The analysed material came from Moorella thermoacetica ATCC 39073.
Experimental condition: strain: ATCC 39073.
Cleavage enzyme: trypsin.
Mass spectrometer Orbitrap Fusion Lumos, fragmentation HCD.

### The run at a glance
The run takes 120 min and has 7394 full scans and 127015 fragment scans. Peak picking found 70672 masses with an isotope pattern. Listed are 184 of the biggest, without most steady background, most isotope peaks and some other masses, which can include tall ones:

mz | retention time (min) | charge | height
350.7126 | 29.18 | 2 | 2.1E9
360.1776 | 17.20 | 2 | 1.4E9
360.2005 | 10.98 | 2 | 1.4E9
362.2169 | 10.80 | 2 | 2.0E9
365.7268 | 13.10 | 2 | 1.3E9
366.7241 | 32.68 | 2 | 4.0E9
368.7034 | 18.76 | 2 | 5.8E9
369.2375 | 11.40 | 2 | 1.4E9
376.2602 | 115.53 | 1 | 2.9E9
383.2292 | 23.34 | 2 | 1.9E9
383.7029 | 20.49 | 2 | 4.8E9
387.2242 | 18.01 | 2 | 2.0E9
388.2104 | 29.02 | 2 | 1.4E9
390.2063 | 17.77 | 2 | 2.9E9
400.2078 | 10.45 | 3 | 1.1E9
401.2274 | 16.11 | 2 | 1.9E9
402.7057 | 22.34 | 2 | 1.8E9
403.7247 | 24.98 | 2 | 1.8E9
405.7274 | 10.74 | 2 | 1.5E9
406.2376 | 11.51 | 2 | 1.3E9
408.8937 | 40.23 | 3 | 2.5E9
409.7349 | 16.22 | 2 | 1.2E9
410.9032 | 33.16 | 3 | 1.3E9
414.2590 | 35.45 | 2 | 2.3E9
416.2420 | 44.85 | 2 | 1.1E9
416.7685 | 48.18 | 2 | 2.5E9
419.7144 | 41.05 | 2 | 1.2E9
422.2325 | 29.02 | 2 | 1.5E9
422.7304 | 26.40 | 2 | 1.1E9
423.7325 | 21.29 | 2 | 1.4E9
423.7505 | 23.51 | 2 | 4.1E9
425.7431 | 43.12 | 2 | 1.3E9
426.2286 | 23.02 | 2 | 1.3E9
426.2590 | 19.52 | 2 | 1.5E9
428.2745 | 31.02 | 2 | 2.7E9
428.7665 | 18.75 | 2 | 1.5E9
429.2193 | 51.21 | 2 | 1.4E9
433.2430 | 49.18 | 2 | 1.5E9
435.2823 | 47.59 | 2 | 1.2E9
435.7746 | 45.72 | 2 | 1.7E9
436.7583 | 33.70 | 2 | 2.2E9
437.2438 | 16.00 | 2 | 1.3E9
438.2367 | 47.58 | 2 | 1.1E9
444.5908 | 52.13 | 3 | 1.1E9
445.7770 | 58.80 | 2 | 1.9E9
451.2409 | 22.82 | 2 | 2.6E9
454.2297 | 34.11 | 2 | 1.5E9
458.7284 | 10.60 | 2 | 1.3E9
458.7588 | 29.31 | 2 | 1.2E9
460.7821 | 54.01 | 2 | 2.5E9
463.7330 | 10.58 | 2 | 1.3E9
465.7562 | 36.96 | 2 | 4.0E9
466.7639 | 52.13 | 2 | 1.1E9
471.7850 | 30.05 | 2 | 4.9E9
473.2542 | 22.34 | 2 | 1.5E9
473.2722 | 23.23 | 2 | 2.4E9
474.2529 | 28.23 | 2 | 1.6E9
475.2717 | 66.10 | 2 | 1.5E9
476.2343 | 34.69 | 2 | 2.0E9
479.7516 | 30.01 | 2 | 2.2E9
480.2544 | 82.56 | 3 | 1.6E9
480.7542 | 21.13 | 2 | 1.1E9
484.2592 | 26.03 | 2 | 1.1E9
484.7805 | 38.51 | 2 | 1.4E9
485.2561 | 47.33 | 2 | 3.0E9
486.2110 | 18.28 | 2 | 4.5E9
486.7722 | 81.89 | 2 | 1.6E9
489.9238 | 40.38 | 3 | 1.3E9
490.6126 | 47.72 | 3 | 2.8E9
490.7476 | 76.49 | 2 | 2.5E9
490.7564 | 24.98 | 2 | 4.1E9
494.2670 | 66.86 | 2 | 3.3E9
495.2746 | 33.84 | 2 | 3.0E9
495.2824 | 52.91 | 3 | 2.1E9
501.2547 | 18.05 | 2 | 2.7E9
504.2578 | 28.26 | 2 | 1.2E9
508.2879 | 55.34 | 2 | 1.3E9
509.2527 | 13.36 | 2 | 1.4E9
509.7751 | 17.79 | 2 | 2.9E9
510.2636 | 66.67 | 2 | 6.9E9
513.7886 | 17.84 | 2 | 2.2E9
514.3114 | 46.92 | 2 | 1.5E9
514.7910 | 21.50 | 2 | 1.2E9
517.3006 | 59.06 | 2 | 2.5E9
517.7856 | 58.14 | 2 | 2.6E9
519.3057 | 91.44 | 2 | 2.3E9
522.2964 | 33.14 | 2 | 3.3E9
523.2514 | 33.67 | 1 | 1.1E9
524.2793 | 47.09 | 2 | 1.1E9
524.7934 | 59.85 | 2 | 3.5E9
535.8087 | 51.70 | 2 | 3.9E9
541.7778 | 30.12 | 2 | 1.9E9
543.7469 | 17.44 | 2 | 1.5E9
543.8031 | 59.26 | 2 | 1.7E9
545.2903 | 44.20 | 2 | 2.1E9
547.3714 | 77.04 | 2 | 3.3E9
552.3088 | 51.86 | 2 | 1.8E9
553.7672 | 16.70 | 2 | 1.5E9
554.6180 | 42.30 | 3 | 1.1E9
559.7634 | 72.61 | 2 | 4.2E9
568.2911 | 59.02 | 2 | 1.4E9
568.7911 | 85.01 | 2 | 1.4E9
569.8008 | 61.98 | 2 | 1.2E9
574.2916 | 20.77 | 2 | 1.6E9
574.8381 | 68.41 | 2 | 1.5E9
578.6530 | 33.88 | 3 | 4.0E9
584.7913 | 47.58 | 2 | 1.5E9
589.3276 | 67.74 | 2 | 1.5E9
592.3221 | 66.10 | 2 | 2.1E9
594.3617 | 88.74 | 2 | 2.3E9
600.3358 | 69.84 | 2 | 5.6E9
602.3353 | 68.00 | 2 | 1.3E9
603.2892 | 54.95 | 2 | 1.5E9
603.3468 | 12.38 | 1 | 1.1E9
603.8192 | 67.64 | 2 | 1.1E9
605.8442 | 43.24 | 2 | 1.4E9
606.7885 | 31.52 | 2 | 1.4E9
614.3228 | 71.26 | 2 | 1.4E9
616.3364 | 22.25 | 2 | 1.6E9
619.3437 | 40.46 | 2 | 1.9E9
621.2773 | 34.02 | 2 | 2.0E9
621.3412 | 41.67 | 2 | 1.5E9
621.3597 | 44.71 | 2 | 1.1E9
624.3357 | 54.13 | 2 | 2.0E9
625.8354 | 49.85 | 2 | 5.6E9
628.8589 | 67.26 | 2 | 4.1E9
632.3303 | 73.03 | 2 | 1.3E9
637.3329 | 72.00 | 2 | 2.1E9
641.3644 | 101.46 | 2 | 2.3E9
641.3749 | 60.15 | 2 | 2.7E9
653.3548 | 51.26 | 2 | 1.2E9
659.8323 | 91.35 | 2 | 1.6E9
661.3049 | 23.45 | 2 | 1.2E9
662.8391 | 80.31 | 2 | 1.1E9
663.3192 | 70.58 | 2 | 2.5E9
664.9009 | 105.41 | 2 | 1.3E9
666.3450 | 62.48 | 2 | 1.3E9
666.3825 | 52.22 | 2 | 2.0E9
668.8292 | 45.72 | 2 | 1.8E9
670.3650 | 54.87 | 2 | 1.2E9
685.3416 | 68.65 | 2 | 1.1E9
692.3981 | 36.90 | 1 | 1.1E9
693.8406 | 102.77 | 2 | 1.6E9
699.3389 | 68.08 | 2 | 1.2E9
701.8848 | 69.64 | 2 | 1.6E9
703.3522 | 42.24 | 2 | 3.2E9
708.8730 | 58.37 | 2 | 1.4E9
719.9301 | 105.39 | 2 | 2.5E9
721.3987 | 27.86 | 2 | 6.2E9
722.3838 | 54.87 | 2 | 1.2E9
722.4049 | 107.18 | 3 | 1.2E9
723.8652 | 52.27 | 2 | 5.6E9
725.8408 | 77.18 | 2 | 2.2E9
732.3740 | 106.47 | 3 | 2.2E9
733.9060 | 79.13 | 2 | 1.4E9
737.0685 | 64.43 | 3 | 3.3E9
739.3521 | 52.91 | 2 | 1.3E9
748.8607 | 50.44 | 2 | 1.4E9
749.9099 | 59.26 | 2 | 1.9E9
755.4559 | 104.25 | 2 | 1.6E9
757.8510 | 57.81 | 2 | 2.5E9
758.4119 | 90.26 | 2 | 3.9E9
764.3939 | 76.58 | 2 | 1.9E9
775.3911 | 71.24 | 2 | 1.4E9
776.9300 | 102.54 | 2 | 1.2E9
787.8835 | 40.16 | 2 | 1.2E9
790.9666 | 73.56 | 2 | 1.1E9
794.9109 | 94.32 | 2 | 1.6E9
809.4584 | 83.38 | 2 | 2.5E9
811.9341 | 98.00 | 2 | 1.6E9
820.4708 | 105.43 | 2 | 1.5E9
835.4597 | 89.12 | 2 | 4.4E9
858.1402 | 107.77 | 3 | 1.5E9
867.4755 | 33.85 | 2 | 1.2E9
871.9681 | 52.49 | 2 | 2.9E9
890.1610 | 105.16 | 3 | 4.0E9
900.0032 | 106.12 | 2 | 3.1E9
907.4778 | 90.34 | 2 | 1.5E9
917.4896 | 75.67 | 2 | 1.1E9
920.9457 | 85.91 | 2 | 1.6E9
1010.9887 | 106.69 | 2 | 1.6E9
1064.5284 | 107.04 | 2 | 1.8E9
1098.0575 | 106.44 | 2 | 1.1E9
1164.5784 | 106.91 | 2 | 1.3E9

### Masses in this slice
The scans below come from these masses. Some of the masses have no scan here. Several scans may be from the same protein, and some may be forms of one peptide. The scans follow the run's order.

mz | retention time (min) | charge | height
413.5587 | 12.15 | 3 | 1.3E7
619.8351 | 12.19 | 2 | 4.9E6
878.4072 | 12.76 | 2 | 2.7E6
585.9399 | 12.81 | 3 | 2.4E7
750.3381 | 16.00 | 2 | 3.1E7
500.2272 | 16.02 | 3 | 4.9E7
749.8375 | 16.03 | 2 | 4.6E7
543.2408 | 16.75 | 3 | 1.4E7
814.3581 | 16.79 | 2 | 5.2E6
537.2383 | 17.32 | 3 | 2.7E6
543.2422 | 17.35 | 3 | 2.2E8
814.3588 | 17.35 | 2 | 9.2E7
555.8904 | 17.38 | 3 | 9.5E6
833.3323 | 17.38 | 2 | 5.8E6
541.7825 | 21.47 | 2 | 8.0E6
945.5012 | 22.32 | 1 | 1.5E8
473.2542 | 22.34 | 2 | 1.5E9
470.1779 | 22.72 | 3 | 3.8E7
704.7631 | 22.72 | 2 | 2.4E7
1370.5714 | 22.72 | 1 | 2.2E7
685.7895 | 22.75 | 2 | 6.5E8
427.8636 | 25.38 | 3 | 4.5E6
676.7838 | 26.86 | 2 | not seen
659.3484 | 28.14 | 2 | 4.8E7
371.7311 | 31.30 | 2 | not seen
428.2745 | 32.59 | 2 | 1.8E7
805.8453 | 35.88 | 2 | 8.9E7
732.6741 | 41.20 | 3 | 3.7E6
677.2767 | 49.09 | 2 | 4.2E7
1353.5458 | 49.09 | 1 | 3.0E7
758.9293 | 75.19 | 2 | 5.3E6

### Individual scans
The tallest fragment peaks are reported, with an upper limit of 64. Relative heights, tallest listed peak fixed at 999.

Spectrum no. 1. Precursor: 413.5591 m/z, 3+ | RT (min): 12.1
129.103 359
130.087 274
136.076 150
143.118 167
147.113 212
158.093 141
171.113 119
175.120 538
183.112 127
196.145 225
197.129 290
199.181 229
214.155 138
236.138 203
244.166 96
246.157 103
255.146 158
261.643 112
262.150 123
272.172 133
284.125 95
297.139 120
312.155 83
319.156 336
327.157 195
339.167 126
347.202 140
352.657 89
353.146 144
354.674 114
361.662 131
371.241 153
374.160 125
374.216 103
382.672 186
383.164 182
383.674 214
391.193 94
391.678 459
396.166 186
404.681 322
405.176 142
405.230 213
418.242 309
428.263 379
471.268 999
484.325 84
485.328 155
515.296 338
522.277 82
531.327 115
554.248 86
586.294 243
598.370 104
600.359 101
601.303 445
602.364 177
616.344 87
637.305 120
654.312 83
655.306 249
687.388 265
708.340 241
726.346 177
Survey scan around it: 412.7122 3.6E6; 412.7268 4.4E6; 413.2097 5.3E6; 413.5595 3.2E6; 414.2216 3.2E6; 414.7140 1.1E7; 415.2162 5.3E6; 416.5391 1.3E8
Best hit: HRVEDALAATR
Confidence: firm
Protein: Chaperonin GroEL 1 (groEL1, Q2RL13)
Peak annotations: y1-NH3 (158.093), y1 (175.120), b4++ (261.643), b5++ (319.156), y3 (347.202), b6++ (354.674), y4 (418.242), b4 (522.277), y5 (531.327), y6 (602.364), b5 (637.305), b6 (708.340)

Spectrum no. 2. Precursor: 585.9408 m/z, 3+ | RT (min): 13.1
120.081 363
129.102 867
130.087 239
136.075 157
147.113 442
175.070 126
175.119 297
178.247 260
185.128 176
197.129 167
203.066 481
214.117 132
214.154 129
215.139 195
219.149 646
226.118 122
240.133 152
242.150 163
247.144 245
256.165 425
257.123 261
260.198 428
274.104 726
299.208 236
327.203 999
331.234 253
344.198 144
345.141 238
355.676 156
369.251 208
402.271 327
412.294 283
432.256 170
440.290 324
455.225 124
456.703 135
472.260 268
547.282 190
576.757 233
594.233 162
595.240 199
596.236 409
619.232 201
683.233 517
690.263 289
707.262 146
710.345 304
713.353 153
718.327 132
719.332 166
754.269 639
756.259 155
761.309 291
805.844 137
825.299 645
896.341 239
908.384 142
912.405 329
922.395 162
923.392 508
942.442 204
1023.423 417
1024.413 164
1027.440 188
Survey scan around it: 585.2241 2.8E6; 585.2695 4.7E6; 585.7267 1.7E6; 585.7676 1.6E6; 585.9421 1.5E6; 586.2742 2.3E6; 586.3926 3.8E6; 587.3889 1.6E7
Best hit: KQIEETDSDYDREK
Confidence: good
Protein: Chaperonin GroEL 1 (groEL1, Q2RL13)
Peak annotations: b2-H2O++ (120.081), y1-H2O (129.102), y1-NH3 (130.087), Y immonium (136.075), y1 (147.113), b2-NH3 (240.133), y5++ (355.676), y3 (432.256), y7++ (456.703), y4 (547.282), y5 (710.345), y13-NH3++ (805.844), y7 (912.405), y8 (1027.440)

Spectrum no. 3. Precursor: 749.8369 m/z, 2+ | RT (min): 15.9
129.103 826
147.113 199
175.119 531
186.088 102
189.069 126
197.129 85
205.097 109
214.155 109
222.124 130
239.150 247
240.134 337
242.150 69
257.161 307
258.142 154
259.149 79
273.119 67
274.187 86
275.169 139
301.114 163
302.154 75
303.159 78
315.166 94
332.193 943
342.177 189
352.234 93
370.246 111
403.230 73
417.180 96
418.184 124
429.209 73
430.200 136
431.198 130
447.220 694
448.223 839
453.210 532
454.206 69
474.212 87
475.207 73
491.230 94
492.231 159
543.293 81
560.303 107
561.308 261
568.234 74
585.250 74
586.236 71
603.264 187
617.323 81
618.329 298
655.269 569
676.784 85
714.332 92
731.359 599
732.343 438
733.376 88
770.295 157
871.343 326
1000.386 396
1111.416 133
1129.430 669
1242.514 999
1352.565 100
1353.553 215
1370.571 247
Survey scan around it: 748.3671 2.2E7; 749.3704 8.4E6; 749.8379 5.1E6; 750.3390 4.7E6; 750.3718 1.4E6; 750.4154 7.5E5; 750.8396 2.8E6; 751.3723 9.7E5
Relative to scan 2, the neutral mass is about 257.14 Da lighter. Shifted by that mass: scan 2's y3 to 175.119 (y1 here), y5 to 453.210 (y3 here), y7 to 655.269 (y5 here), y8 to 770.295 (y6 here).
Best hit: KQIEETDSDYDR
Confidence: firm
Protein: Chaperonin GroEL 1 (groEL1, Q2RL13)
Peak annotations: y1 (175.119), internal QI-CO (214.155), b2-H2O (239.150), b2-NH3 (240.134), internal QI (242.150), b2 (257.161), y2-NH3 (273.119), b3-H2O (352.234), b3 (370.246), y3 (453.210), y4 (568.234), y5 (655.269), y11-H2O++ (676.784), y6 (770.295), y7 (871.343), y8 (1000.386), y9-H2O (1111.416), y9 (1129.430), y10 (1242.514), y11-H2O (1352.565), y11-NH3 (1353.553), y11 (1370.571)

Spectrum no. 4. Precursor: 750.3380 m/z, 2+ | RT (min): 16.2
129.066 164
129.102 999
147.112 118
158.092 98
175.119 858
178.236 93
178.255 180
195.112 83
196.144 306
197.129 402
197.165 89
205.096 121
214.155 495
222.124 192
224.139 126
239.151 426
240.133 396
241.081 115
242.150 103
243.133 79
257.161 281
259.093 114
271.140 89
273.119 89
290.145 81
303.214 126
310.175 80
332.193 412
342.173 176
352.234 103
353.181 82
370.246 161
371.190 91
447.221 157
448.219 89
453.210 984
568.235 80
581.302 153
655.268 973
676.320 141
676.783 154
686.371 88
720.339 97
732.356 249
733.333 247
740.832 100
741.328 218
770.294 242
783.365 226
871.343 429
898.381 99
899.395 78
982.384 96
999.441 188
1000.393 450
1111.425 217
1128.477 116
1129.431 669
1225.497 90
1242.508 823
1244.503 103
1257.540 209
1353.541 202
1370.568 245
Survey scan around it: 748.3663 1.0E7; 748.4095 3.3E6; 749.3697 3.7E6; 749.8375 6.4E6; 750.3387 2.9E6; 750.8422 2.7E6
Best hit: KQIEETDSDYDR isolated at M+1
Confidence: firm
Protein: Chaperonin GroEL 1 (groEL1, Q2RL13)
Peak annotations: y1-NH3 (158.092), y1 (175.119), internal QI-CO (214.155), b2-H2O (239.151), b2-NH3 (240.133), internal EE-H2O (241.081), internal QI (242.150), internal IE (243.133), b2 (257.161), internal EE (259.093), y2-NH3 (273.119), y2 (290.145), b3-H2O (352.234), internal QIE-H2O (353.181), b3 (370.246), internal QIE (371.190), y3 (453.210), y4 (568.235), y5 (655.268), y11-H2O++ (676.783), precursor-H2O++ (740.832), precursor-NH3++ (741.328), y6 (770.294), y7 (871.343), y8-H2O (982.384), y8 (1000.393), y9-H2O (1111.425), y9 (1129.431), y10-NH3 (1225.497), y10 (1242.508), y11-NH3 (1353.541), y11 (1370.568)

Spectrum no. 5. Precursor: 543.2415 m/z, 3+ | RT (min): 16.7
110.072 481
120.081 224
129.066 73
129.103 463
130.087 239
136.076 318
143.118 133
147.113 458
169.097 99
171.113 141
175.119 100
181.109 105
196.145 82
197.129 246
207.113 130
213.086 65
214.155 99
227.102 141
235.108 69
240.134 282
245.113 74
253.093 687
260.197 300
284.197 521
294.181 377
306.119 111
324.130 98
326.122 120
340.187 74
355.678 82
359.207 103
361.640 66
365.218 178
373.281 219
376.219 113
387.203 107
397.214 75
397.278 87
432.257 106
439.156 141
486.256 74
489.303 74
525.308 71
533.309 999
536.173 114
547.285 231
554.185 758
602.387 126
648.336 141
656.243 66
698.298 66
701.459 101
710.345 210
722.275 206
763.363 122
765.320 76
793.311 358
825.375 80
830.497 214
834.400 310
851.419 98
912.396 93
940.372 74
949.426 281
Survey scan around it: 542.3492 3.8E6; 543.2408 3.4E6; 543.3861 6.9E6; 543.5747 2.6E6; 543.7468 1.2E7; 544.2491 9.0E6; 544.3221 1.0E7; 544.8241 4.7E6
Relative to scan 2, this peptide measures about 128.10 Da lighter. Shared peaks include scan 2's y1, y3, y4, y5 and y5++.
Best hit: QIEETDSDYDREK
Confidence: firm
Protein: Chaperonin GroEL 1 (groEL1, Q2RL13)
Peak annotations: y1-H2O (129.103), y1-NH3 (130.087), Y immonium (136.076), y1 (147.113), a2 (214.155), y5++ (355.678), y3 (432.257), y4 (547.285), b6-H2O (698.298), y5 (710.345), y6 (825.375)
Probable second peptide in the scan: HDADDPAAFK (2+), giving b2 (253.093), y2 (294.181), b3 (324.130), y3 (365.218), b4 (439.156), y5 (533.309), b5 (554.185), y6 (648.336), b7 (722.275), y7 (763.363), b8 (793.311), y8 (834.400), y9 (949.426)

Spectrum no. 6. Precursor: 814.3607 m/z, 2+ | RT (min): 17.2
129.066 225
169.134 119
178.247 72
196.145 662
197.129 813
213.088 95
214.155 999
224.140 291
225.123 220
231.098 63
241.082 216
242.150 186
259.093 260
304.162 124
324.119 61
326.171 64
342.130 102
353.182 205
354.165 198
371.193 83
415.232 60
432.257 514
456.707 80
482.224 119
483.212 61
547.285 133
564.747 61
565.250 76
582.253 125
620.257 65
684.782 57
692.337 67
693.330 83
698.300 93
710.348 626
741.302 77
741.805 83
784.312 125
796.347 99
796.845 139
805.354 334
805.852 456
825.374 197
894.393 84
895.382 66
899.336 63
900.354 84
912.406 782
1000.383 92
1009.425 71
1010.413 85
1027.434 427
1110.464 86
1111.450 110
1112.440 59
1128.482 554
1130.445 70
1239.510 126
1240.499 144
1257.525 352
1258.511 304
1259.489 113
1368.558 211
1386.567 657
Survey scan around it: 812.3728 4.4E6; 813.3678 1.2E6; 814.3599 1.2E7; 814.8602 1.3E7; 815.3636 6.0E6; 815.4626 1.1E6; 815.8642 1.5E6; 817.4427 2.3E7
The same neutral mass as scan 5, in a different charge state. Shared peaks include scan 5's y3, y4, y5 and y6.
Best hit: QIEETDSDYDREK
Confidence: firm
Protein: Chaperonin GroEL 1 (groEL1, Q2RL13)
Peak annotations: internal ET-H2O (213.088), a2 (214.155), b2-H2O (224.140), b2-NH3 (225.123), internal ET (231.098), internal EE-H2O (241.082), b2 (242.150), internal EE (259.093), b3-H2O (353.182), b3-NH3 (354.165), b3 (371.193), y3-NH3 (415.232), y3 (432.257), y7++ (456.707), b4-H2O (482.224), b4-NH3 (483.212), y4 (547.285), y9++ (564.747), y9++ isotope (565.250), y10-H2O++ (620.257), y11-H2O++ (684.782), y5-H2O (692.337), b6-H2O (698.300), y5 (710.348), b12++ (741.302), b12++ isotope (741.805), precursor-H2O++ (805.354), precursor-NH3++ (805.852), y6 (825.374), y7-H2O (894.393), y7-NH3 (895.382), b8-H2O (900.354), y7 (912.406), y8-H2O (1009.425), y8-NH3 (1010.413), y8 (1027.434), y9-H2O (1110.464), y9-NH3 (1111.450), y9 (1128.482), y10-H2O (1239.510), y10-NH3 (1240.499), y10 (1257.525), y11-H2O (1368.558), y11 (1386.567)

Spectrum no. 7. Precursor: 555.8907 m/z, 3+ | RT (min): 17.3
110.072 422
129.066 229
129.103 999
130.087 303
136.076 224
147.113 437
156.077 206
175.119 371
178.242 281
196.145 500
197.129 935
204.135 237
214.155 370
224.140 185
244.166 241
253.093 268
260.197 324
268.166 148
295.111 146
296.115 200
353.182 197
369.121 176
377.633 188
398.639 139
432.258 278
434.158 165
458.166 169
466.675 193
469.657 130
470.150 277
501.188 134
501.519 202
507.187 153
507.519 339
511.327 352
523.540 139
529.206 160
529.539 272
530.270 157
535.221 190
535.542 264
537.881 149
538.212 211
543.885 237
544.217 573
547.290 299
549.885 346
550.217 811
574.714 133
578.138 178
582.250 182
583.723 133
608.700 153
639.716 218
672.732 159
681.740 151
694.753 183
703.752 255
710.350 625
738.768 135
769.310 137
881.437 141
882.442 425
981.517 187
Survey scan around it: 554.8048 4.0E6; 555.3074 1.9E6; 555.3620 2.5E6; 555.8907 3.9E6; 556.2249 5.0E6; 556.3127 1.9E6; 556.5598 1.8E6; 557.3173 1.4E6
Compared with scan 6, the neutral mass is about 37.94 Da heavier. Shared peaks include that scan's y3, y4 and y5. Moved by the same mass, divided by the ion's charge: scan 6's y9++ to 583.723.
Best hit: QIEETDSDYDREK and a calcium ion in place of two protons (+37.947 Da), position not fixed by the fragments
Confidence: good
Protein: Chaperonin GroEL 1 (groEL1, Q2RL13)
Peak annotations: y1-H2O (129.103), y1-NH3 (130.087), Y immonium (136.076), y1 (147.113), a2 (214.155), b2-H2O (224.140), b3-H2O (353.182), y3 (432.258), y4-NH3 (530.270), y4 (547.290), precursor-H2O+++ (549.885), precursor-NH3+++ (550.217), y9-H2O++ (574.714), y9++ (583.723), y11-H2O++ (703.752), y5 (710.350), y12++ (769.310)

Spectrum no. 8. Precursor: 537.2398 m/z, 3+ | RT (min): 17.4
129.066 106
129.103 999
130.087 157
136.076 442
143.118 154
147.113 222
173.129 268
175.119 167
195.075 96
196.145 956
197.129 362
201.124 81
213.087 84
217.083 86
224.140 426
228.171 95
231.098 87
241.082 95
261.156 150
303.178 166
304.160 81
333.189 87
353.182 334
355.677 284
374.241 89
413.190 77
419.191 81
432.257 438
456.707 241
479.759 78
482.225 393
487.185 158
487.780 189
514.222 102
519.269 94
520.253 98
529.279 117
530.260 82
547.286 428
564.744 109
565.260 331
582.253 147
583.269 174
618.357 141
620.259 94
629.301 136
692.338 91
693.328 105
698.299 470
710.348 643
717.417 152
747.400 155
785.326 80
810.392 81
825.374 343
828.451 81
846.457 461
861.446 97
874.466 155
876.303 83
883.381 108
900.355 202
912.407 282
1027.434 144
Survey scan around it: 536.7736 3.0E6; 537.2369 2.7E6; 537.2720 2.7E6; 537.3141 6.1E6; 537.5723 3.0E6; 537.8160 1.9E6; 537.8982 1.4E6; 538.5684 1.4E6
Relative to scan 5, the neutral mass is about 18.01 Da lighter. Recurring here: that scan's y1, y3, y4, y5, y5++ and y6.
Best hit: QIEE[-18.0106]TDSDYDREK
Confidence: fair
Runners-up: QIEET[-18.0106]DSDYDREK, speculative; QIE[-18.0106]ETDSDYDREK, speculative
The site of the modification is ambiguous.
Protein: Chaperonin GroEL 1 (groEL1, Q2RL13)
Peak annotations, assuming the first: y1-H2O (129.103), y1-NH3 (130.087), Y immonium (136.076), y1 (147.113), internal E[-18.0106]T-H2O (195.075), internal E[-18.0106]T (213.087), internal TD (217.083), b2-H2O (224.140), internal EE[-18.0106] (241.082), b3-H2O (353.182), y5++ (355.677), y6++ (413.190), y3 (432.257), y7++ (456.707), b4 (482.225), y8++ (514.222), y4-H2O (529.279), y4-NH3 (530.260), y4 (547.286), y9++ (564.744), b5-H2O (565.260), b5 (583.269), y10++ (620.259), y5-H2O (692.338), y5-NH3 (693.328), b6 (698.299), y5 (710.348), b7 (785.326), y6 (825.374), b8 (900.355), y7 (912.407), y8 (1027.434)

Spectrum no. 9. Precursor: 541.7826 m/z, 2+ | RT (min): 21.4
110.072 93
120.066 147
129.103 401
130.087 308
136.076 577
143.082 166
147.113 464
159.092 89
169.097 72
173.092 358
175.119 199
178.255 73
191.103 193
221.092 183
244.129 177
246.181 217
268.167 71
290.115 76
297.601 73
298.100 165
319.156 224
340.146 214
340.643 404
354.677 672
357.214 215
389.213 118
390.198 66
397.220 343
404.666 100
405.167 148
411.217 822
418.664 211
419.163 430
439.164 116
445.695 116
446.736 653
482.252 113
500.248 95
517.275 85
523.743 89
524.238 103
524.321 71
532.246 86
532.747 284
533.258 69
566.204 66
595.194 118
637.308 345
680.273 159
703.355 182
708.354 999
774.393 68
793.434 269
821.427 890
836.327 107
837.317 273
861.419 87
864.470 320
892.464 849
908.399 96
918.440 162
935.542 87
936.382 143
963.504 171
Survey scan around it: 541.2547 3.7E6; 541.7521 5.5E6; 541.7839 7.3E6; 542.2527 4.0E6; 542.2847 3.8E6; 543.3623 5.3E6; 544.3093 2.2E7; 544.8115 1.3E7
Against scan 1, the neutral mass is about 156.10 Da lighter. Recurring here: that scan's b5, b5++ and b6++. Moved by the same mass: scan 1's y3 to 191.103 (y2 here).
Best hit: HRVEDALAAT
Confidence: firm
Protein: Chaperonin GroEL 1 (groEL1, Q2RL13)
Peak annotations: H immonium (110.072), y1 (120.066), internal AA (143.082), y2-H2O (173.092), y2 (191.103), y3-H2O (244.129), b5++ (319.156), b6++ (354.677), y4-H2O (357.214), b7++ (411.217), b8++ (446.736), b9++ (482.252), internal RVED (500.248), b5 (637.308), a7 (793.434), b7 (821.427), a8 (864.470), b8 (892.464), b9 (963.504)

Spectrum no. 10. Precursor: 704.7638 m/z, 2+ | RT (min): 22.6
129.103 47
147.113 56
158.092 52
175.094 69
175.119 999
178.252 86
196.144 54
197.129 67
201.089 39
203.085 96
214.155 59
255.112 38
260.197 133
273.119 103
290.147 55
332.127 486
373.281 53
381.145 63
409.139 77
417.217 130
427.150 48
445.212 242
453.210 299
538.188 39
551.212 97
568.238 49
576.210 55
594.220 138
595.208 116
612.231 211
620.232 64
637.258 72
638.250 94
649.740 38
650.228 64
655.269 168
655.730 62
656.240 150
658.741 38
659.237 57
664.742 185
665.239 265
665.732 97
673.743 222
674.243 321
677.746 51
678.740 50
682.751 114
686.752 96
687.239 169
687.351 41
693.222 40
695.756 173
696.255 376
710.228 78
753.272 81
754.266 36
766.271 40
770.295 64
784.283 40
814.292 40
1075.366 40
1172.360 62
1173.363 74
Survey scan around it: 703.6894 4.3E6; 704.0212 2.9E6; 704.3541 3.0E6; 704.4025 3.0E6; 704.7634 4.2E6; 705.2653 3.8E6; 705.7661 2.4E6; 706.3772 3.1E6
Against scan 7, this peptide measures about 257.14 Da lighter. Shifted by that mass: scan 7's y3 to 175.119 (y1 here), y4 to 290.147 (y2 here), y5 to 453.210 (y3 here).
Best hit: QIEETDSDYDR with a calcium ion in place of two protons (+37.947 Da) (unlocalised)
Confidence: good
Protein: Chaperonin GroEL 1 (groEL1, Q2RL13)
Peak annotations: y1-NH3 (158.092), y1 (175.119), a2 (214.155), y2-NH3 (273.119), y2 (290.147), a3 (381.145), b3 (409.139), y3 (453.210), b4 (538.188), y4-NH3 (551.212), y4 (568.238), y5-H2O (637.258), y5-NH3 (638.250), y5 (655.269), precursor-H2O++ (695.756), precursor-NH3++ (696.255), y6-NH3 (753.272), y6 (770.295)

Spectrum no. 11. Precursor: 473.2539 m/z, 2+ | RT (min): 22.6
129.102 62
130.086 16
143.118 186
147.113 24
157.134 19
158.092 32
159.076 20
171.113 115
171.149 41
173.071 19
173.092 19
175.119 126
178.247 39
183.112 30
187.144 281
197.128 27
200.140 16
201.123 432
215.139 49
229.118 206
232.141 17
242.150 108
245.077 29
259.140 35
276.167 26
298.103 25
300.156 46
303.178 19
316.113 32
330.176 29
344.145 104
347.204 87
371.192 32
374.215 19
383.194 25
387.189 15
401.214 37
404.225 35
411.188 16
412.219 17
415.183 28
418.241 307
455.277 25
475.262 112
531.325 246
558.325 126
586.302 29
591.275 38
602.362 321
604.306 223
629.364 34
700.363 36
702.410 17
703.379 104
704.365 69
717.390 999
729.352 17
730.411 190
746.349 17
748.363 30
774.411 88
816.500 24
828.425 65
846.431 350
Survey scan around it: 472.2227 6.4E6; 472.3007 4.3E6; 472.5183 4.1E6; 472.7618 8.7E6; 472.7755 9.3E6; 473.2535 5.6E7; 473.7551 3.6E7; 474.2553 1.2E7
Relative to scan 1, the neutral mass is about 293.16 Da lighter. The peaks in common include scan 1's y1, y3, y4, y5 and y6. Moved by the same mass: that scan's b4 to 229.118 (b2 here), b5 to 344.145 (b3 here), b6 to 415.183 (b4 here).
Best hit: VEDALAATR
Confidence: firm
Protein: Chaperonin GroEL 1 (groEL1, Q2RL13)
Peak annotations: y1-NH3 (158.092), internal AT (173.092), y1 (175.119), a2 (201.123), b2 (229.118), internal ED (245.077), y2-NH3 (259.140), y2 (276.167), internal EDA-H2O (298.103), internal DAL (300.156), internal EDA (316.113), y3-NH3 (330.176), b3 (344.145), y3 (347.204), internal DALA (371.192), a4 (387.189), y4-NH3 (401.214), b4 (415.183), y4 (418.241), y5 (531.325), y6 (602.362), y7-NH3 (700.363), y7 (717.390), y8-H2O (828.425), y8 (846.431)
Probable second peptide in the scan: GLAVEATAGR (2+), giving b2 (171.113), y2 (232.141), b3 (242.150), y3 (303.178), y4 (404.225), y5 (475.262), y6 (604.306), y7 (703.379), y8 (774.411)

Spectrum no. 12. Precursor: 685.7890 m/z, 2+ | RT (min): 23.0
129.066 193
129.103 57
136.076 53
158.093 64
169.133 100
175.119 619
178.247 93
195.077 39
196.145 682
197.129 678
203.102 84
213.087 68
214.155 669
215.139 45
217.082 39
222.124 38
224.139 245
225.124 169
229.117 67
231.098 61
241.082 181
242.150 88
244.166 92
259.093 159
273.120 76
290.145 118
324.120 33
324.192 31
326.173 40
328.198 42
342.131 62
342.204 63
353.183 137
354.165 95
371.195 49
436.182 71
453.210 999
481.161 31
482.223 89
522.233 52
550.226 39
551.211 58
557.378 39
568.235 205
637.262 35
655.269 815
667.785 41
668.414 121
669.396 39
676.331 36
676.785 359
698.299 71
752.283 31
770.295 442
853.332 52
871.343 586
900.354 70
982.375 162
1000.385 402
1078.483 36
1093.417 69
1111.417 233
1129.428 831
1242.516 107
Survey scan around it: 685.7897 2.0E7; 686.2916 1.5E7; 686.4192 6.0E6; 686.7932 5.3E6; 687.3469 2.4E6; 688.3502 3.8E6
Against scan 10, this peptide measures about 37.95 Da lighter. The peaks in common include scan 10's y1, y2, y3, y4, y5 and y6. Moved by the same mass: that scan's b3 to 371.195.
Best hit: QIEETDSDYDR
Confidence: firm
Protein: Chaperonin GroEL 1 (groEL1, Q2RL13)
Peak annotations: Y immonium (136.076), y1-NH3 (158.093), y1 (175.119), internal ET-CO (203.102), internal ET-H2O (213.087), a2 (214.155), internal TD (217.082), b2-H2O (224.139), b2-NH3 (225.124), internal ET (231.098), internal EE-H2O (241.082), b2 (242.150), internal EE (259.093), y2-NH3 (273.120), y2 (290.145), b3-H2O (353.183), b3-NH3 (354.165), b3 (371.195), y3 (453.210), b4-H2O (482.223), y4-H2O (550.226), y4-NH3 (551.211), y4 (568.235), y5-H2O (637.262), y5 (655.269), precursor-H2O++ (676.785), b6-H2O (698.299), y6-H2O (752.283), y6 (770.295), y7-H2O (853.332), y7 (871.343), b8-H2O (900.354), y8-H2O (982.375), y8 (1000.385), y9-H2O (1111.417), y9 (1129.428), y10 (1242.516)

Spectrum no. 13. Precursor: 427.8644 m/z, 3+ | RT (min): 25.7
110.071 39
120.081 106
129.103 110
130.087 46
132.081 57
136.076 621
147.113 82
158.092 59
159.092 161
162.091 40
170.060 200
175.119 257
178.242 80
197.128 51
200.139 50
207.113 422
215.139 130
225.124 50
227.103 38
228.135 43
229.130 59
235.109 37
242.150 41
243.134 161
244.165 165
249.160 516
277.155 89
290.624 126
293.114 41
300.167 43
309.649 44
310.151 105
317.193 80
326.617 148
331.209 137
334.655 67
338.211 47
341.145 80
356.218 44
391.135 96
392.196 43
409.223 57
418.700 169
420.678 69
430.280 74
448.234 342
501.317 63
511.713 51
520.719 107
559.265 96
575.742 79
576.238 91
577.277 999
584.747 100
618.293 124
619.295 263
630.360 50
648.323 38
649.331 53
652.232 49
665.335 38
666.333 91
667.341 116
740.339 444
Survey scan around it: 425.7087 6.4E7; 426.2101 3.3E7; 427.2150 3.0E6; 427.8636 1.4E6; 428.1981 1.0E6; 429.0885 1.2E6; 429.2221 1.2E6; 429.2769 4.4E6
Best hit: IQAEGDEAVGVR, carrying a calcium ion in place of two protons (+37.947 Da) at an undetermined site
Confidence: good
Protein: Chaperonin GroEL 1 (groEL1, Q2RL13)
Peak annotations: y1-NH3 (158.092), y1 (175.119), b2-NH3 (225.124), b2 (242.150), y3 (331.209), y8++ (420.678), y4 (430.280), y5 (501.317), y10-H2O++ (511.713), y10++ (520.719), y11-H2O++ (575.742), y11-NH3++ (576.238), y11++ (584.747), y6 (630.360), b6 (652.232)

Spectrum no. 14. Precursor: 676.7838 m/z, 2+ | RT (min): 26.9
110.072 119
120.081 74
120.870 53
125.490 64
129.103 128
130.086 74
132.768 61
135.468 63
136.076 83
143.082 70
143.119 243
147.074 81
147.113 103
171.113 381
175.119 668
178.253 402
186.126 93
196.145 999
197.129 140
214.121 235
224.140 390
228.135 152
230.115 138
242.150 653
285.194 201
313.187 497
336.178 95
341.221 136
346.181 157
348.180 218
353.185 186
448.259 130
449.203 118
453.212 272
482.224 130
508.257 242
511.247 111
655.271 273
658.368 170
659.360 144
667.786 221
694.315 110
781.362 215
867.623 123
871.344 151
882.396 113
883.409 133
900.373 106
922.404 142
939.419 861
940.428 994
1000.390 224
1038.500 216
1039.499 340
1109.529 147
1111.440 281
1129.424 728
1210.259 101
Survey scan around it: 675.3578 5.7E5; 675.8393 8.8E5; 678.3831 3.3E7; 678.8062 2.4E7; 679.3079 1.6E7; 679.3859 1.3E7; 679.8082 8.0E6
Against scan 12, this peptide measures about 18.01 Da lighter. Shared peaks include that scan's b2, y1, y3, y5, y7 and y8. Moved by the same mass: that scan's b3 to 353.185, y9 to 1111.440.
Best hit: QIE[-18.0106]ETDSDYDR
Confidence: good
Protein: Chaperonin GroEL 1 (groEL1, Q2RL13)
Peak annotations: Y immonium (136.076), y1 (175.119), b2-H2O (224.140), b2 (242.150), b3 (353.185), y3 (453.212), b4 (482.224), y5 (655.271), precursor-H2O++ (667.786), y7 (871.344), b8 (900.373), y8 (1000.390), y9 (1111.440)

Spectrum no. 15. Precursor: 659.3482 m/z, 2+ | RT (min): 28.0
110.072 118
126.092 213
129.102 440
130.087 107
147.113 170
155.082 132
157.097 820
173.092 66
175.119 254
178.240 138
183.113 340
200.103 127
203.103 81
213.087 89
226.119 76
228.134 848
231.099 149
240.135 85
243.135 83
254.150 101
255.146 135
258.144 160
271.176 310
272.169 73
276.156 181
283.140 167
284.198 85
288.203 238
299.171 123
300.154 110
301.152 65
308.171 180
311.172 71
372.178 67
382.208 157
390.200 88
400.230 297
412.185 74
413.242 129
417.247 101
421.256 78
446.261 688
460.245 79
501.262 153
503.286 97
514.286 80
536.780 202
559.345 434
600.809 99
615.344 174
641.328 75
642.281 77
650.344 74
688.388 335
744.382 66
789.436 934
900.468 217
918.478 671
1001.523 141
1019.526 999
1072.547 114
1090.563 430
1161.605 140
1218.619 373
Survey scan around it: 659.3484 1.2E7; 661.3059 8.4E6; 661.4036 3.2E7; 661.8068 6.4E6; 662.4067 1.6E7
Best hit: VGAATETELK[+42.0106]EK
Confidence: good
Protein: Chaperonin GroEL 1 (groEL1, Q2RL13)
Peak annotations: K(ac)-NH3 immonium (126.092), a2 (129.102), y1-NH3 (130.087), y1 (147.113), internal AT-H2O (155.082), b2 (157.097), internal AT (173.092), internal GAA (200.103), internal TE-CO (203.103), internal TE-H2O (213.087), b3 (228.134), internal TE (231.099), internal EL (243.135), y2-H2O (258.144), a4 (271.176), y2 (276.156), internal LK[+42.0106] (284.198), b4 (299.171), internal K[+42.0106]E (300.154), internal GAAT (301.152), b5-H2O (382.208), internal ELK[+42.0106] (413.242), y3 (446.261), y8-H2O++ (501.262), internal TELK[+42.0106] (514.286), y9-H2O++ (536.780), y4 (559.345), y11-H2O++ (600.809), precursor-H2O++ (650.344), y5 (688.388), y6 (789.436), y7-H2O (900.468), y7 (918.478), y8-H2O (1001.523), y8 (1019.526), y9-H2O (1072.547), y9 (1090.563), y10 (1161.605), y11 (1218.619)

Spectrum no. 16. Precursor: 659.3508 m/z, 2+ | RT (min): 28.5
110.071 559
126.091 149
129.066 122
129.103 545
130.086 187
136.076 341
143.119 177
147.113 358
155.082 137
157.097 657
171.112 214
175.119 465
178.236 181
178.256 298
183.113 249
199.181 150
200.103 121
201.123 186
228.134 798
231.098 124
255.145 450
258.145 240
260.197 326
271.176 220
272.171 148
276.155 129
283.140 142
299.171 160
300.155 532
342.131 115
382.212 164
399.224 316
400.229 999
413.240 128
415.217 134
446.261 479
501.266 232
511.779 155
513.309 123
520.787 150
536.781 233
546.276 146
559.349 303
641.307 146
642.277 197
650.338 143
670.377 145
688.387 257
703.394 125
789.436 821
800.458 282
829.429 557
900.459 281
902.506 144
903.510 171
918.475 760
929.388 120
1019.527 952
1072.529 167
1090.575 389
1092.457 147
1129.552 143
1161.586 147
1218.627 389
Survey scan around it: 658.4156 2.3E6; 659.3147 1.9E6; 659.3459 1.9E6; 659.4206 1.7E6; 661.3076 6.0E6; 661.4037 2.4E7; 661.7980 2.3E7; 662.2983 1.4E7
The same precursor as scan 15 and at about the same time. Recurring here: that scan's y2, y3, y4, y5, y6, y7, y8 and y11.
Best hit: VGAATETELK[+42.0106]EK
Confidence: good
Protein: Chaperonin GroEL 1 (groEL1, Q2RL13)
Peak annotations: K(ac)-NH3 immonium (126.091), internal GA (129.066), a2 (129.103), y1-NH3 (130.086), K(ac) immonium (143.119), y1 (147.113), b2 (157.097), internal GAA (200.103), b3 (228.134), internal TE (231.098), y2-H2O (258.145), a4 (271.176), y2 (276.155), b4 (299.171), internal K[+42.0106]E (300.155), b5-H2O (382.212), internal ELK[+42.0106] (413.240), y3 (446.261), y8-H2O++ (501.266), y9-H2O++ (536.781), y4 (559.349), precursor-H2O++ (650.338), y5-H2O (670.377), y5 (688.387), y6 (789.436), y7-H2O (900.459), y7 (918.475), y8 (1019.527), y11 (1218.627)

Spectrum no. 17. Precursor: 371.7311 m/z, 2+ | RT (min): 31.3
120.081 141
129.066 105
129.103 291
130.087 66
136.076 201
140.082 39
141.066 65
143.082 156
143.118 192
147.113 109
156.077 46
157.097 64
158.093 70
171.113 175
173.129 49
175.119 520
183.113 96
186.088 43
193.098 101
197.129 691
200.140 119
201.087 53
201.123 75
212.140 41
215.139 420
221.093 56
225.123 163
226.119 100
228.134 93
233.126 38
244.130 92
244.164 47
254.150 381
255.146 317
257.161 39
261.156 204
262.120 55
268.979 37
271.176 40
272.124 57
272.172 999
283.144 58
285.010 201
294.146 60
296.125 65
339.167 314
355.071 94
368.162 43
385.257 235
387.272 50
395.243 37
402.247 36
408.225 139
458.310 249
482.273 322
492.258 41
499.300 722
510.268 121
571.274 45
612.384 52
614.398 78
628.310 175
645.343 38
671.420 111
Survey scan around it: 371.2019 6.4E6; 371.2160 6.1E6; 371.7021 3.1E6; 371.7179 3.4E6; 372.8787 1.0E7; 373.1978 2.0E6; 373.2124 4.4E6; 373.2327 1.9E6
Best hit: AGGVAVIR
Confidence: good
Protein: Chaperonin GroEL 1 (groEL1, Q2RL13)
Peak annotations: b2 (129.066), a3 (158.093), y1 (175.119), b3 (186.088), y2-NH3 (271.176), y3 (387.272), y4 (458.310), y6 (614.398), y7 (671.420)

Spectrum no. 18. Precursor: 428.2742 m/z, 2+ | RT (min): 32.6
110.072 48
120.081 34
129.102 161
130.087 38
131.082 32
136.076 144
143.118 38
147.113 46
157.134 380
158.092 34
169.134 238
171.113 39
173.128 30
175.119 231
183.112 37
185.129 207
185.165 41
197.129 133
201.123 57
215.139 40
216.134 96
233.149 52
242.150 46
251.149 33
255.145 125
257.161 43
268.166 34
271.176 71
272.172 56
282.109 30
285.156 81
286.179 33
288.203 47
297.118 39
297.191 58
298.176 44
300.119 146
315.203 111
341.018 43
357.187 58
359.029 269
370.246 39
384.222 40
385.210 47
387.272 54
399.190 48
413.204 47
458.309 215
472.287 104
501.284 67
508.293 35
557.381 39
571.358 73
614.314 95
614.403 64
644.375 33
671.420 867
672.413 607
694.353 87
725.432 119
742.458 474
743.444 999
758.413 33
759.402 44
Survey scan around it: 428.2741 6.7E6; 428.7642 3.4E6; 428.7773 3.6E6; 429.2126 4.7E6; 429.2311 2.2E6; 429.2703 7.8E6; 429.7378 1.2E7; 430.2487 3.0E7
Compared with scan 17, this peptide measures about 113.09 Da heavier. Recurring here: that scan's y1, y3, y4, y6 and y7. Shifted by that mass: scan 17's b2 to 242.150 (b3 here).
Best hit: LAGGVAVIR
Confidence: firm
Protein: Chaperonin GroEL 1 (groEL1, Q2RL13)
Peak annotations: a2 (157.134), y1-NH3 (158.092), y1 (175.119), b2 (185.129), b3 (242.150), y2-NH3 (271.176), internal AGGV (285.156), y2 (288.203), y3-NH3 (370.246), y3 (387.272), y4 (458.309), y5 (557.381), y6 (614.403), y7 (671.420), y8-NH3 (725.432), y8 (742.458)

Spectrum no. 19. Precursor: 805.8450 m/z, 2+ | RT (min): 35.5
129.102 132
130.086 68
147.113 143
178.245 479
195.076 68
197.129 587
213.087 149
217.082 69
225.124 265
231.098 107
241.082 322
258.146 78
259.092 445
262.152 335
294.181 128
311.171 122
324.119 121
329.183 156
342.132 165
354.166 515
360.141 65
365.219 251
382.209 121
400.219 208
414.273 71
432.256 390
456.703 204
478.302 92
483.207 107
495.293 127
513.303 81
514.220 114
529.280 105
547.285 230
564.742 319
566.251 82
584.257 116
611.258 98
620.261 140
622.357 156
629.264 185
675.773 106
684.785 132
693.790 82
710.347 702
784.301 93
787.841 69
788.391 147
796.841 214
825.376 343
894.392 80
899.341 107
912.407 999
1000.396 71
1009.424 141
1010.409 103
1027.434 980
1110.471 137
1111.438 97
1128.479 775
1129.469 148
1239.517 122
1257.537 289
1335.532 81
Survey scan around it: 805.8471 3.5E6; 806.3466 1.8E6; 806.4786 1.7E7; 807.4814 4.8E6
Relative to scan 5, the neutral mass is about 17.03 Da lighter. Recurring here: that scan's y1, y3, y4, y5 and y6.
Best hit: [-17.0265]-QIEETDSDYDREK
Confidence: firm
Protein: Chaperonin GroEL 1 (groEL1, Q2RL13)
Peak annotations: y1-H2O (129.102), y1-NH3 (130.086), y1 (147.113), a2 (197.129), internal ET-H2O (213.087), internal TD (217.082), b2 (225.124), internal ET (231.098), internal EE-H2O (241.082), y2-H2O (258.146), internal EE (259.092), internal EET-H2O (342.132), b3 (354.166), internal EET (360.141), y3 (432.256), y7++ (456.703), b4 (483.207), y8++ (514.220), y4-H2O (529.280), y4 (547.285), y9++ (564.742), b5-H2O (566.251), b5 (584.257), y10-H2O++ (620.261), y10++ (629.264), y11-H2O++ (684.785), y11++ (693.790), y5 (710.347), precursor-H2O++ (796.841), y6 (825.376), y7-H2O (894.392), y7 (912.407), y8-H2O (1009.424), y8-NH3 (1010.409), y8 (1027.434), y9-H2O (1110.471), y9 (1128.479), y10-H2O (1239.517), y10 (1257.537), b11 (1335.532)

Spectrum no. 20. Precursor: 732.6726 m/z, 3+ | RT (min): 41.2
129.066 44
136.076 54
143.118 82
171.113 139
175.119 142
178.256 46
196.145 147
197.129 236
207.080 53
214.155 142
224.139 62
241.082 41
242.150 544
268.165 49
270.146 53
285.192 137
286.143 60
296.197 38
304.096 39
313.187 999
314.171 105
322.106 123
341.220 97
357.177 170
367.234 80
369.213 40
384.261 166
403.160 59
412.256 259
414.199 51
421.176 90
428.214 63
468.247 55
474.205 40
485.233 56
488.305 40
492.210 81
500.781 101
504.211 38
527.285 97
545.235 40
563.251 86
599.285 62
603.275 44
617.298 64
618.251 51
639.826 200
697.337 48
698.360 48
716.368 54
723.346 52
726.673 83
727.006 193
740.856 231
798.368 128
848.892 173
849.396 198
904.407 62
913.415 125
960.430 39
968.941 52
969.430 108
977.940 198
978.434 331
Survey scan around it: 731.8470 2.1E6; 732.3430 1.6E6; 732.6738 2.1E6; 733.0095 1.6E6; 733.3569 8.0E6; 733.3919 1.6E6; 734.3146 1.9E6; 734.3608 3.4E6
Compared with scan 6, the neutral mass is about 568.29 Da heavier. The peaks in common include that scan's b2. Moved by the same mass, divided by the ion's charge: that scan's y7++ to 740.856 (y11++ here), y9++ to 848.892 (y13++ here).
Best hit: QIEETDSDYDREK[+42.0106]LQER
Confidence: fair
Protein: Chaperonin GroEL 1 (groEL1, Q2RL13), if the peptide is right
Peak annotations: Y immonium (136.076), K(ac) immonium (143.118), y1 (175.119), a2 (214.155), b2-H2O (224.139), b2 (242.150), internal K[+42.0106]LQ (412.256), y7++ (500.781), y9++ (639.826), y10++ (697.337), precursor-H2O+++ (726.673), precursor-NH3+++ (727.006), y11++ (740.856), y12++ (798.368), y13++ (848.892), y13++ isotope (849.396), y14-H2O++ (904.407), y14++ (913.415), y15-NH3++ (969.430), y15++ (977.940), y15++ isotope (978.434)

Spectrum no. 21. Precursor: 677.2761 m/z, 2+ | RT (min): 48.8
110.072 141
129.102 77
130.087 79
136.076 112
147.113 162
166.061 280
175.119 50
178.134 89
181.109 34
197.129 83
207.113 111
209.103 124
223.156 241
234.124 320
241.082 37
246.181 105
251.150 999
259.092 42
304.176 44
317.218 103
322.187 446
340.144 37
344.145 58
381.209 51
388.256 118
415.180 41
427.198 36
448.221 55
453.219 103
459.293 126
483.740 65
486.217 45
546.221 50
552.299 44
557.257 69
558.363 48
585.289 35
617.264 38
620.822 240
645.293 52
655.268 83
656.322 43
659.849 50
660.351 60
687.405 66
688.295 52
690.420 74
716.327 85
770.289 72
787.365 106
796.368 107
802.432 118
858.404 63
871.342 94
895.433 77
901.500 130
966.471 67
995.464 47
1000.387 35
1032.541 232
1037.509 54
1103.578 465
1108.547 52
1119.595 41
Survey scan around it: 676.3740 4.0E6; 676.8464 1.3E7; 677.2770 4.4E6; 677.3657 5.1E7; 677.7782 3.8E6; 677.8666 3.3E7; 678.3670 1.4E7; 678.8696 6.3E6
Relative to scan 12, the neutral mass is about 17.03 Da lighter. Recurring here: scan 12's y1, y5, y6, y7 and y8.
Best hit: [-17.0265]-QIEETDSDYDR
Confidence: good
Protein: Chaperonin GroEL 1 (groEL1, Q2RL13)
Peak annotations: Y immonium (136.076), y1 (175.119), a2 (197.129), b2-H2O (207.113), y5 (655.268), y6 (770.289), y7 (871.342), y8 (1000.387)

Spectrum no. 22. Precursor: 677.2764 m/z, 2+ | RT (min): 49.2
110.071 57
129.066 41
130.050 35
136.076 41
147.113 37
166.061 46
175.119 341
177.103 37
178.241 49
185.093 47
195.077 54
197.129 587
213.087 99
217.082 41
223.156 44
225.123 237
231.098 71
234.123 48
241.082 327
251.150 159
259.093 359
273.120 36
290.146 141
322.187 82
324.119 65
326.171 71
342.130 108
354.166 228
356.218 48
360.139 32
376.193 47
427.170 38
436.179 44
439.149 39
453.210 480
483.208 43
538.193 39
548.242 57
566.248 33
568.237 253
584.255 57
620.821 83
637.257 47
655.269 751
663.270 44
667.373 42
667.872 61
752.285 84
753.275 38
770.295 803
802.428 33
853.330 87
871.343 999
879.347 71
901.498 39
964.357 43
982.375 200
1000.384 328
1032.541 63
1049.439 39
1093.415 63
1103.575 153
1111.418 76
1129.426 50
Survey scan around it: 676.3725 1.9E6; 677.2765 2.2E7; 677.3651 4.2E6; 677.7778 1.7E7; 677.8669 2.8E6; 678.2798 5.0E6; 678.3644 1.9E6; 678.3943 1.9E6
Same precursor as scan 21 and at about the same time. Shared peaks include that scan's y1, y5, y6, y7 and y8.
Best hit: [-17.0265]-QIEETDSDYDR
Confidence: firm
Protein: Chaperonin GroEL 1 (groEL1, Q2RL13)
Peak annotations: Y immonium (136.076), y1 (175.119), a2 (197.129), internal ET-H2O (213.087), internal TD (217.082), b2 (225.123), internal ET (231.098), internal EE-H2O (241.082), internal EE (259.093), y2-NH3 (273.120), y2 (290.146), a3 (326.171), internal EET-H2O (342.130), b3 (354.166), internal EET (360.139), y7-H2O++ (427.170), y7++ (436.179), y3 (453.210), b4 (483.208), b5-H2O (566.248), y4 (568.237), b5 (584.255), y5-H2O (637.257), y5 (655.269), y6-H2O (752.285), y6-NH3 (753.275), y6 (770.295), y7-H2O (853.330), y7 (871.343), y8-H2O (982.375), y8 (1000.384), y9-H2O (1111.418), y9 (1129.426)

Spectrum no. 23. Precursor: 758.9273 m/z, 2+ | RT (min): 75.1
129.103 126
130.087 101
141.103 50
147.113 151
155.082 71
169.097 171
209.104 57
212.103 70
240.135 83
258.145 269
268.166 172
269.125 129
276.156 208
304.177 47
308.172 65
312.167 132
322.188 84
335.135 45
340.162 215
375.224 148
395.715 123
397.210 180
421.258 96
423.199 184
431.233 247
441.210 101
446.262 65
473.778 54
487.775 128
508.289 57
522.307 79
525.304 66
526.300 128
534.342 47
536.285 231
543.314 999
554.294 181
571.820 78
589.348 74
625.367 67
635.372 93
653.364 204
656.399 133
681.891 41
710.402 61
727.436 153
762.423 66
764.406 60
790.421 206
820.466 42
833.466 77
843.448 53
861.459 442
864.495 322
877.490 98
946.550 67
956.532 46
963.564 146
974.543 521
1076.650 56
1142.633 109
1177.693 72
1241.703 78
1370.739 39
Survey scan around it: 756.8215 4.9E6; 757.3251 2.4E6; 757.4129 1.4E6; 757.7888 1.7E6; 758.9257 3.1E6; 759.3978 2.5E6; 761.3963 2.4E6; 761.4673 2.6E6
Best hit: PGGGATLVHAIPAVEK
Confidence: firm
Protein: Chaperonin GroEL 1 (groEL1, Q2RL13)
Peak annotations: y1-H2O (129.103), y1-NH3 (130.087), internal PA-CO (141.103), y1 (147.113), b2 (155.082), internal PA (169.097), internal HA (209.104), b3 (212.103), y2-H2O (258.145), internal PAV (268.166), b4 (269.125), y2 (276.156), internal VHA (308.172), a5 (312.167), internal HAI (322.188), b5 (340.162), y3 (375.224), b9++ (395.715), internal PAVE (397.210), internal LVHA (421.258), b6-H2O (423.199), b10++ (431.233), b6 (441.210), y4 (446.262), b11++ (487.775), y5-H2O (525.304), a7 (526.300), b7-H2O (536.285), y5 (543.314), b7 (554.294), b13++ (571.820), y11++ (589.348), a8 (625.367), b8 (653.364), y6 (656.399), y14++ (681.891), y15++ (710.402), y7 (727.436), a9 (762.423), b9 (790.421), a10 (833.466), b10-H2O (843.448), b10 (861.459), y8 (864.495), a11 (946.550), b11-H2O (956.532), y9 (963.564), b11 (974.543), y10 (1076.650), b13 (1142.633), y11 (1177.693), b14 (1241.703), b15 (1370.739)

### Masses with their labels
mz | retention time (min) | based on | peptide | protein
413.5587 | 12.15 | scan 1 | HRVEDALAATR | groEL1
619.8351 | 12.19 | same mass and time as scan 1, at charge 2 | HRVEDALAATR | groEL1
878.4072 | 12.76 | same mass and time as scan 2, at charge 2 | KQIEETDSDYDREK | groEL1
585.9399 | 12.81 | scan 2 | KQIEETDSDYDREK | groEL1
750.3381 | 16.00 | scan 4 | KQIEETDSDYDR isolated at M+1 | groEL1
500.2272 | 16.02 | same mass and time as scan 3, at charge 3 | KQIEETDSDYDR | groEL1
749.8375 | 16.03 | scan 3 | KQIEETDSDYDR | groEL1
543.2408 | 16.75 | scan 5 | QIEETDSDYDREK | groEL1
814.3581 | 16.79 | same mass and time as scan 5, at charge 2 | QIEETDSDYDREK | groEL1
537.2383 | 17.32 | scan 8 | QIEE[-18.0106]TDSDYDREK (site uncertain) | groEL1
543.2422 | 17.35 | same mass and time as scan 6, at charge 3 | QIEETDSDYDREK | groEL1
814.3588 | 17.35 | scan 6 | QIEETDSDYDREK | groEL1
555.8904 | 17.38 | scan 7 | QIEETDSDYDREK, carrying a calcium ion in place of two protons (+37.947 Da) at an undetermined site | groEL1
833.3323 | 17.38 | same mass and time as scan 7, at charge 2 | QIEETDSDYDREK with a calcium ion in place of two protons (+37.947 Da) (unlocalised) | groEL1
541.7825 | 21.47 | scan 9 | HRVEDALAAT | groEL1
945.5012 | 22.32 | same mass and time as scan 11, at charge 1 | VEDALAATR | groEL1
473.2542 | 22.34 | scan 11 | VEDALAATR | groEL1
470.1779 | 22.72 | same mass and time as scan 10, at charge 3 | QIEETDSDYDR plus a calcium ion in place of two protons (+37.947 Da), site not determined | groEL1
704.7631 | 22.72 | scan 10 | QIEETDSDYDR with a calcium ion in place of two protons (+37.947 Da) (unlocalised) | groEL1
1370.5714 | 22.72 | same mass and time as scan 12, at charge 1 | QIEETDSDYDR | groEL1
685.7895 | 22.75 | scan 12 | QIEETDSDYDR | groEL1
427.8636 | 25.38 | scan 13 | IQAEGDEAVGVR with a calcium ion in place of two protons (+37.947 Da) (unlocalised) | groEL1
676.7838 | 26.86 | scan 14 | QIE[-18.0106]ETDSDYDR | groEL1
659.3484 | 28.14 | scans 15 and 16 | VGAATETELK[+42.0106]EK | groEL1
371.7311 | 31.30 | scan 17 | AGGVAVIR | groEL1
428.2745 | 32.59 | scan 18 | LAGGVAVIR | groEL1
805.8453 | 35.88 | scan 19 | [-17.0265]-QIEETDSDYDREK | groEL1
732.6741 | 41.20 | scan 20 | QIEETDSDYDREK[+42.0106]LQER (uncertain) | groEL1, if the peptide is right
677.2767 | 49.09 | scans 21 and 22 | [-17.0265]-QIEETDSDYDR | groEL1
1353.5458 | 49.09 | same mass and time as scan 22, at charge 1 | [-17.0265]-QIEETDSDYDR | groEL1
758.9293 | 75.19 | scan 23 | PGGGATLVHAIPAVEK | groEL1

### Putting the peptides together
- Scans 1, 2, 3, 4, 5, 6, 7, 8, 9, 10, 11, 12, 13, 14, 15, 16, 17, 18, 19, 21, 22 and 23: 12 peptides of Chaperonin GroEL 1 (groEL1, Q2RL13). These scans cover residues 350-363, 371-391, 393-403 and 412-439 of its 539 residues. Scan 20 may belong here too.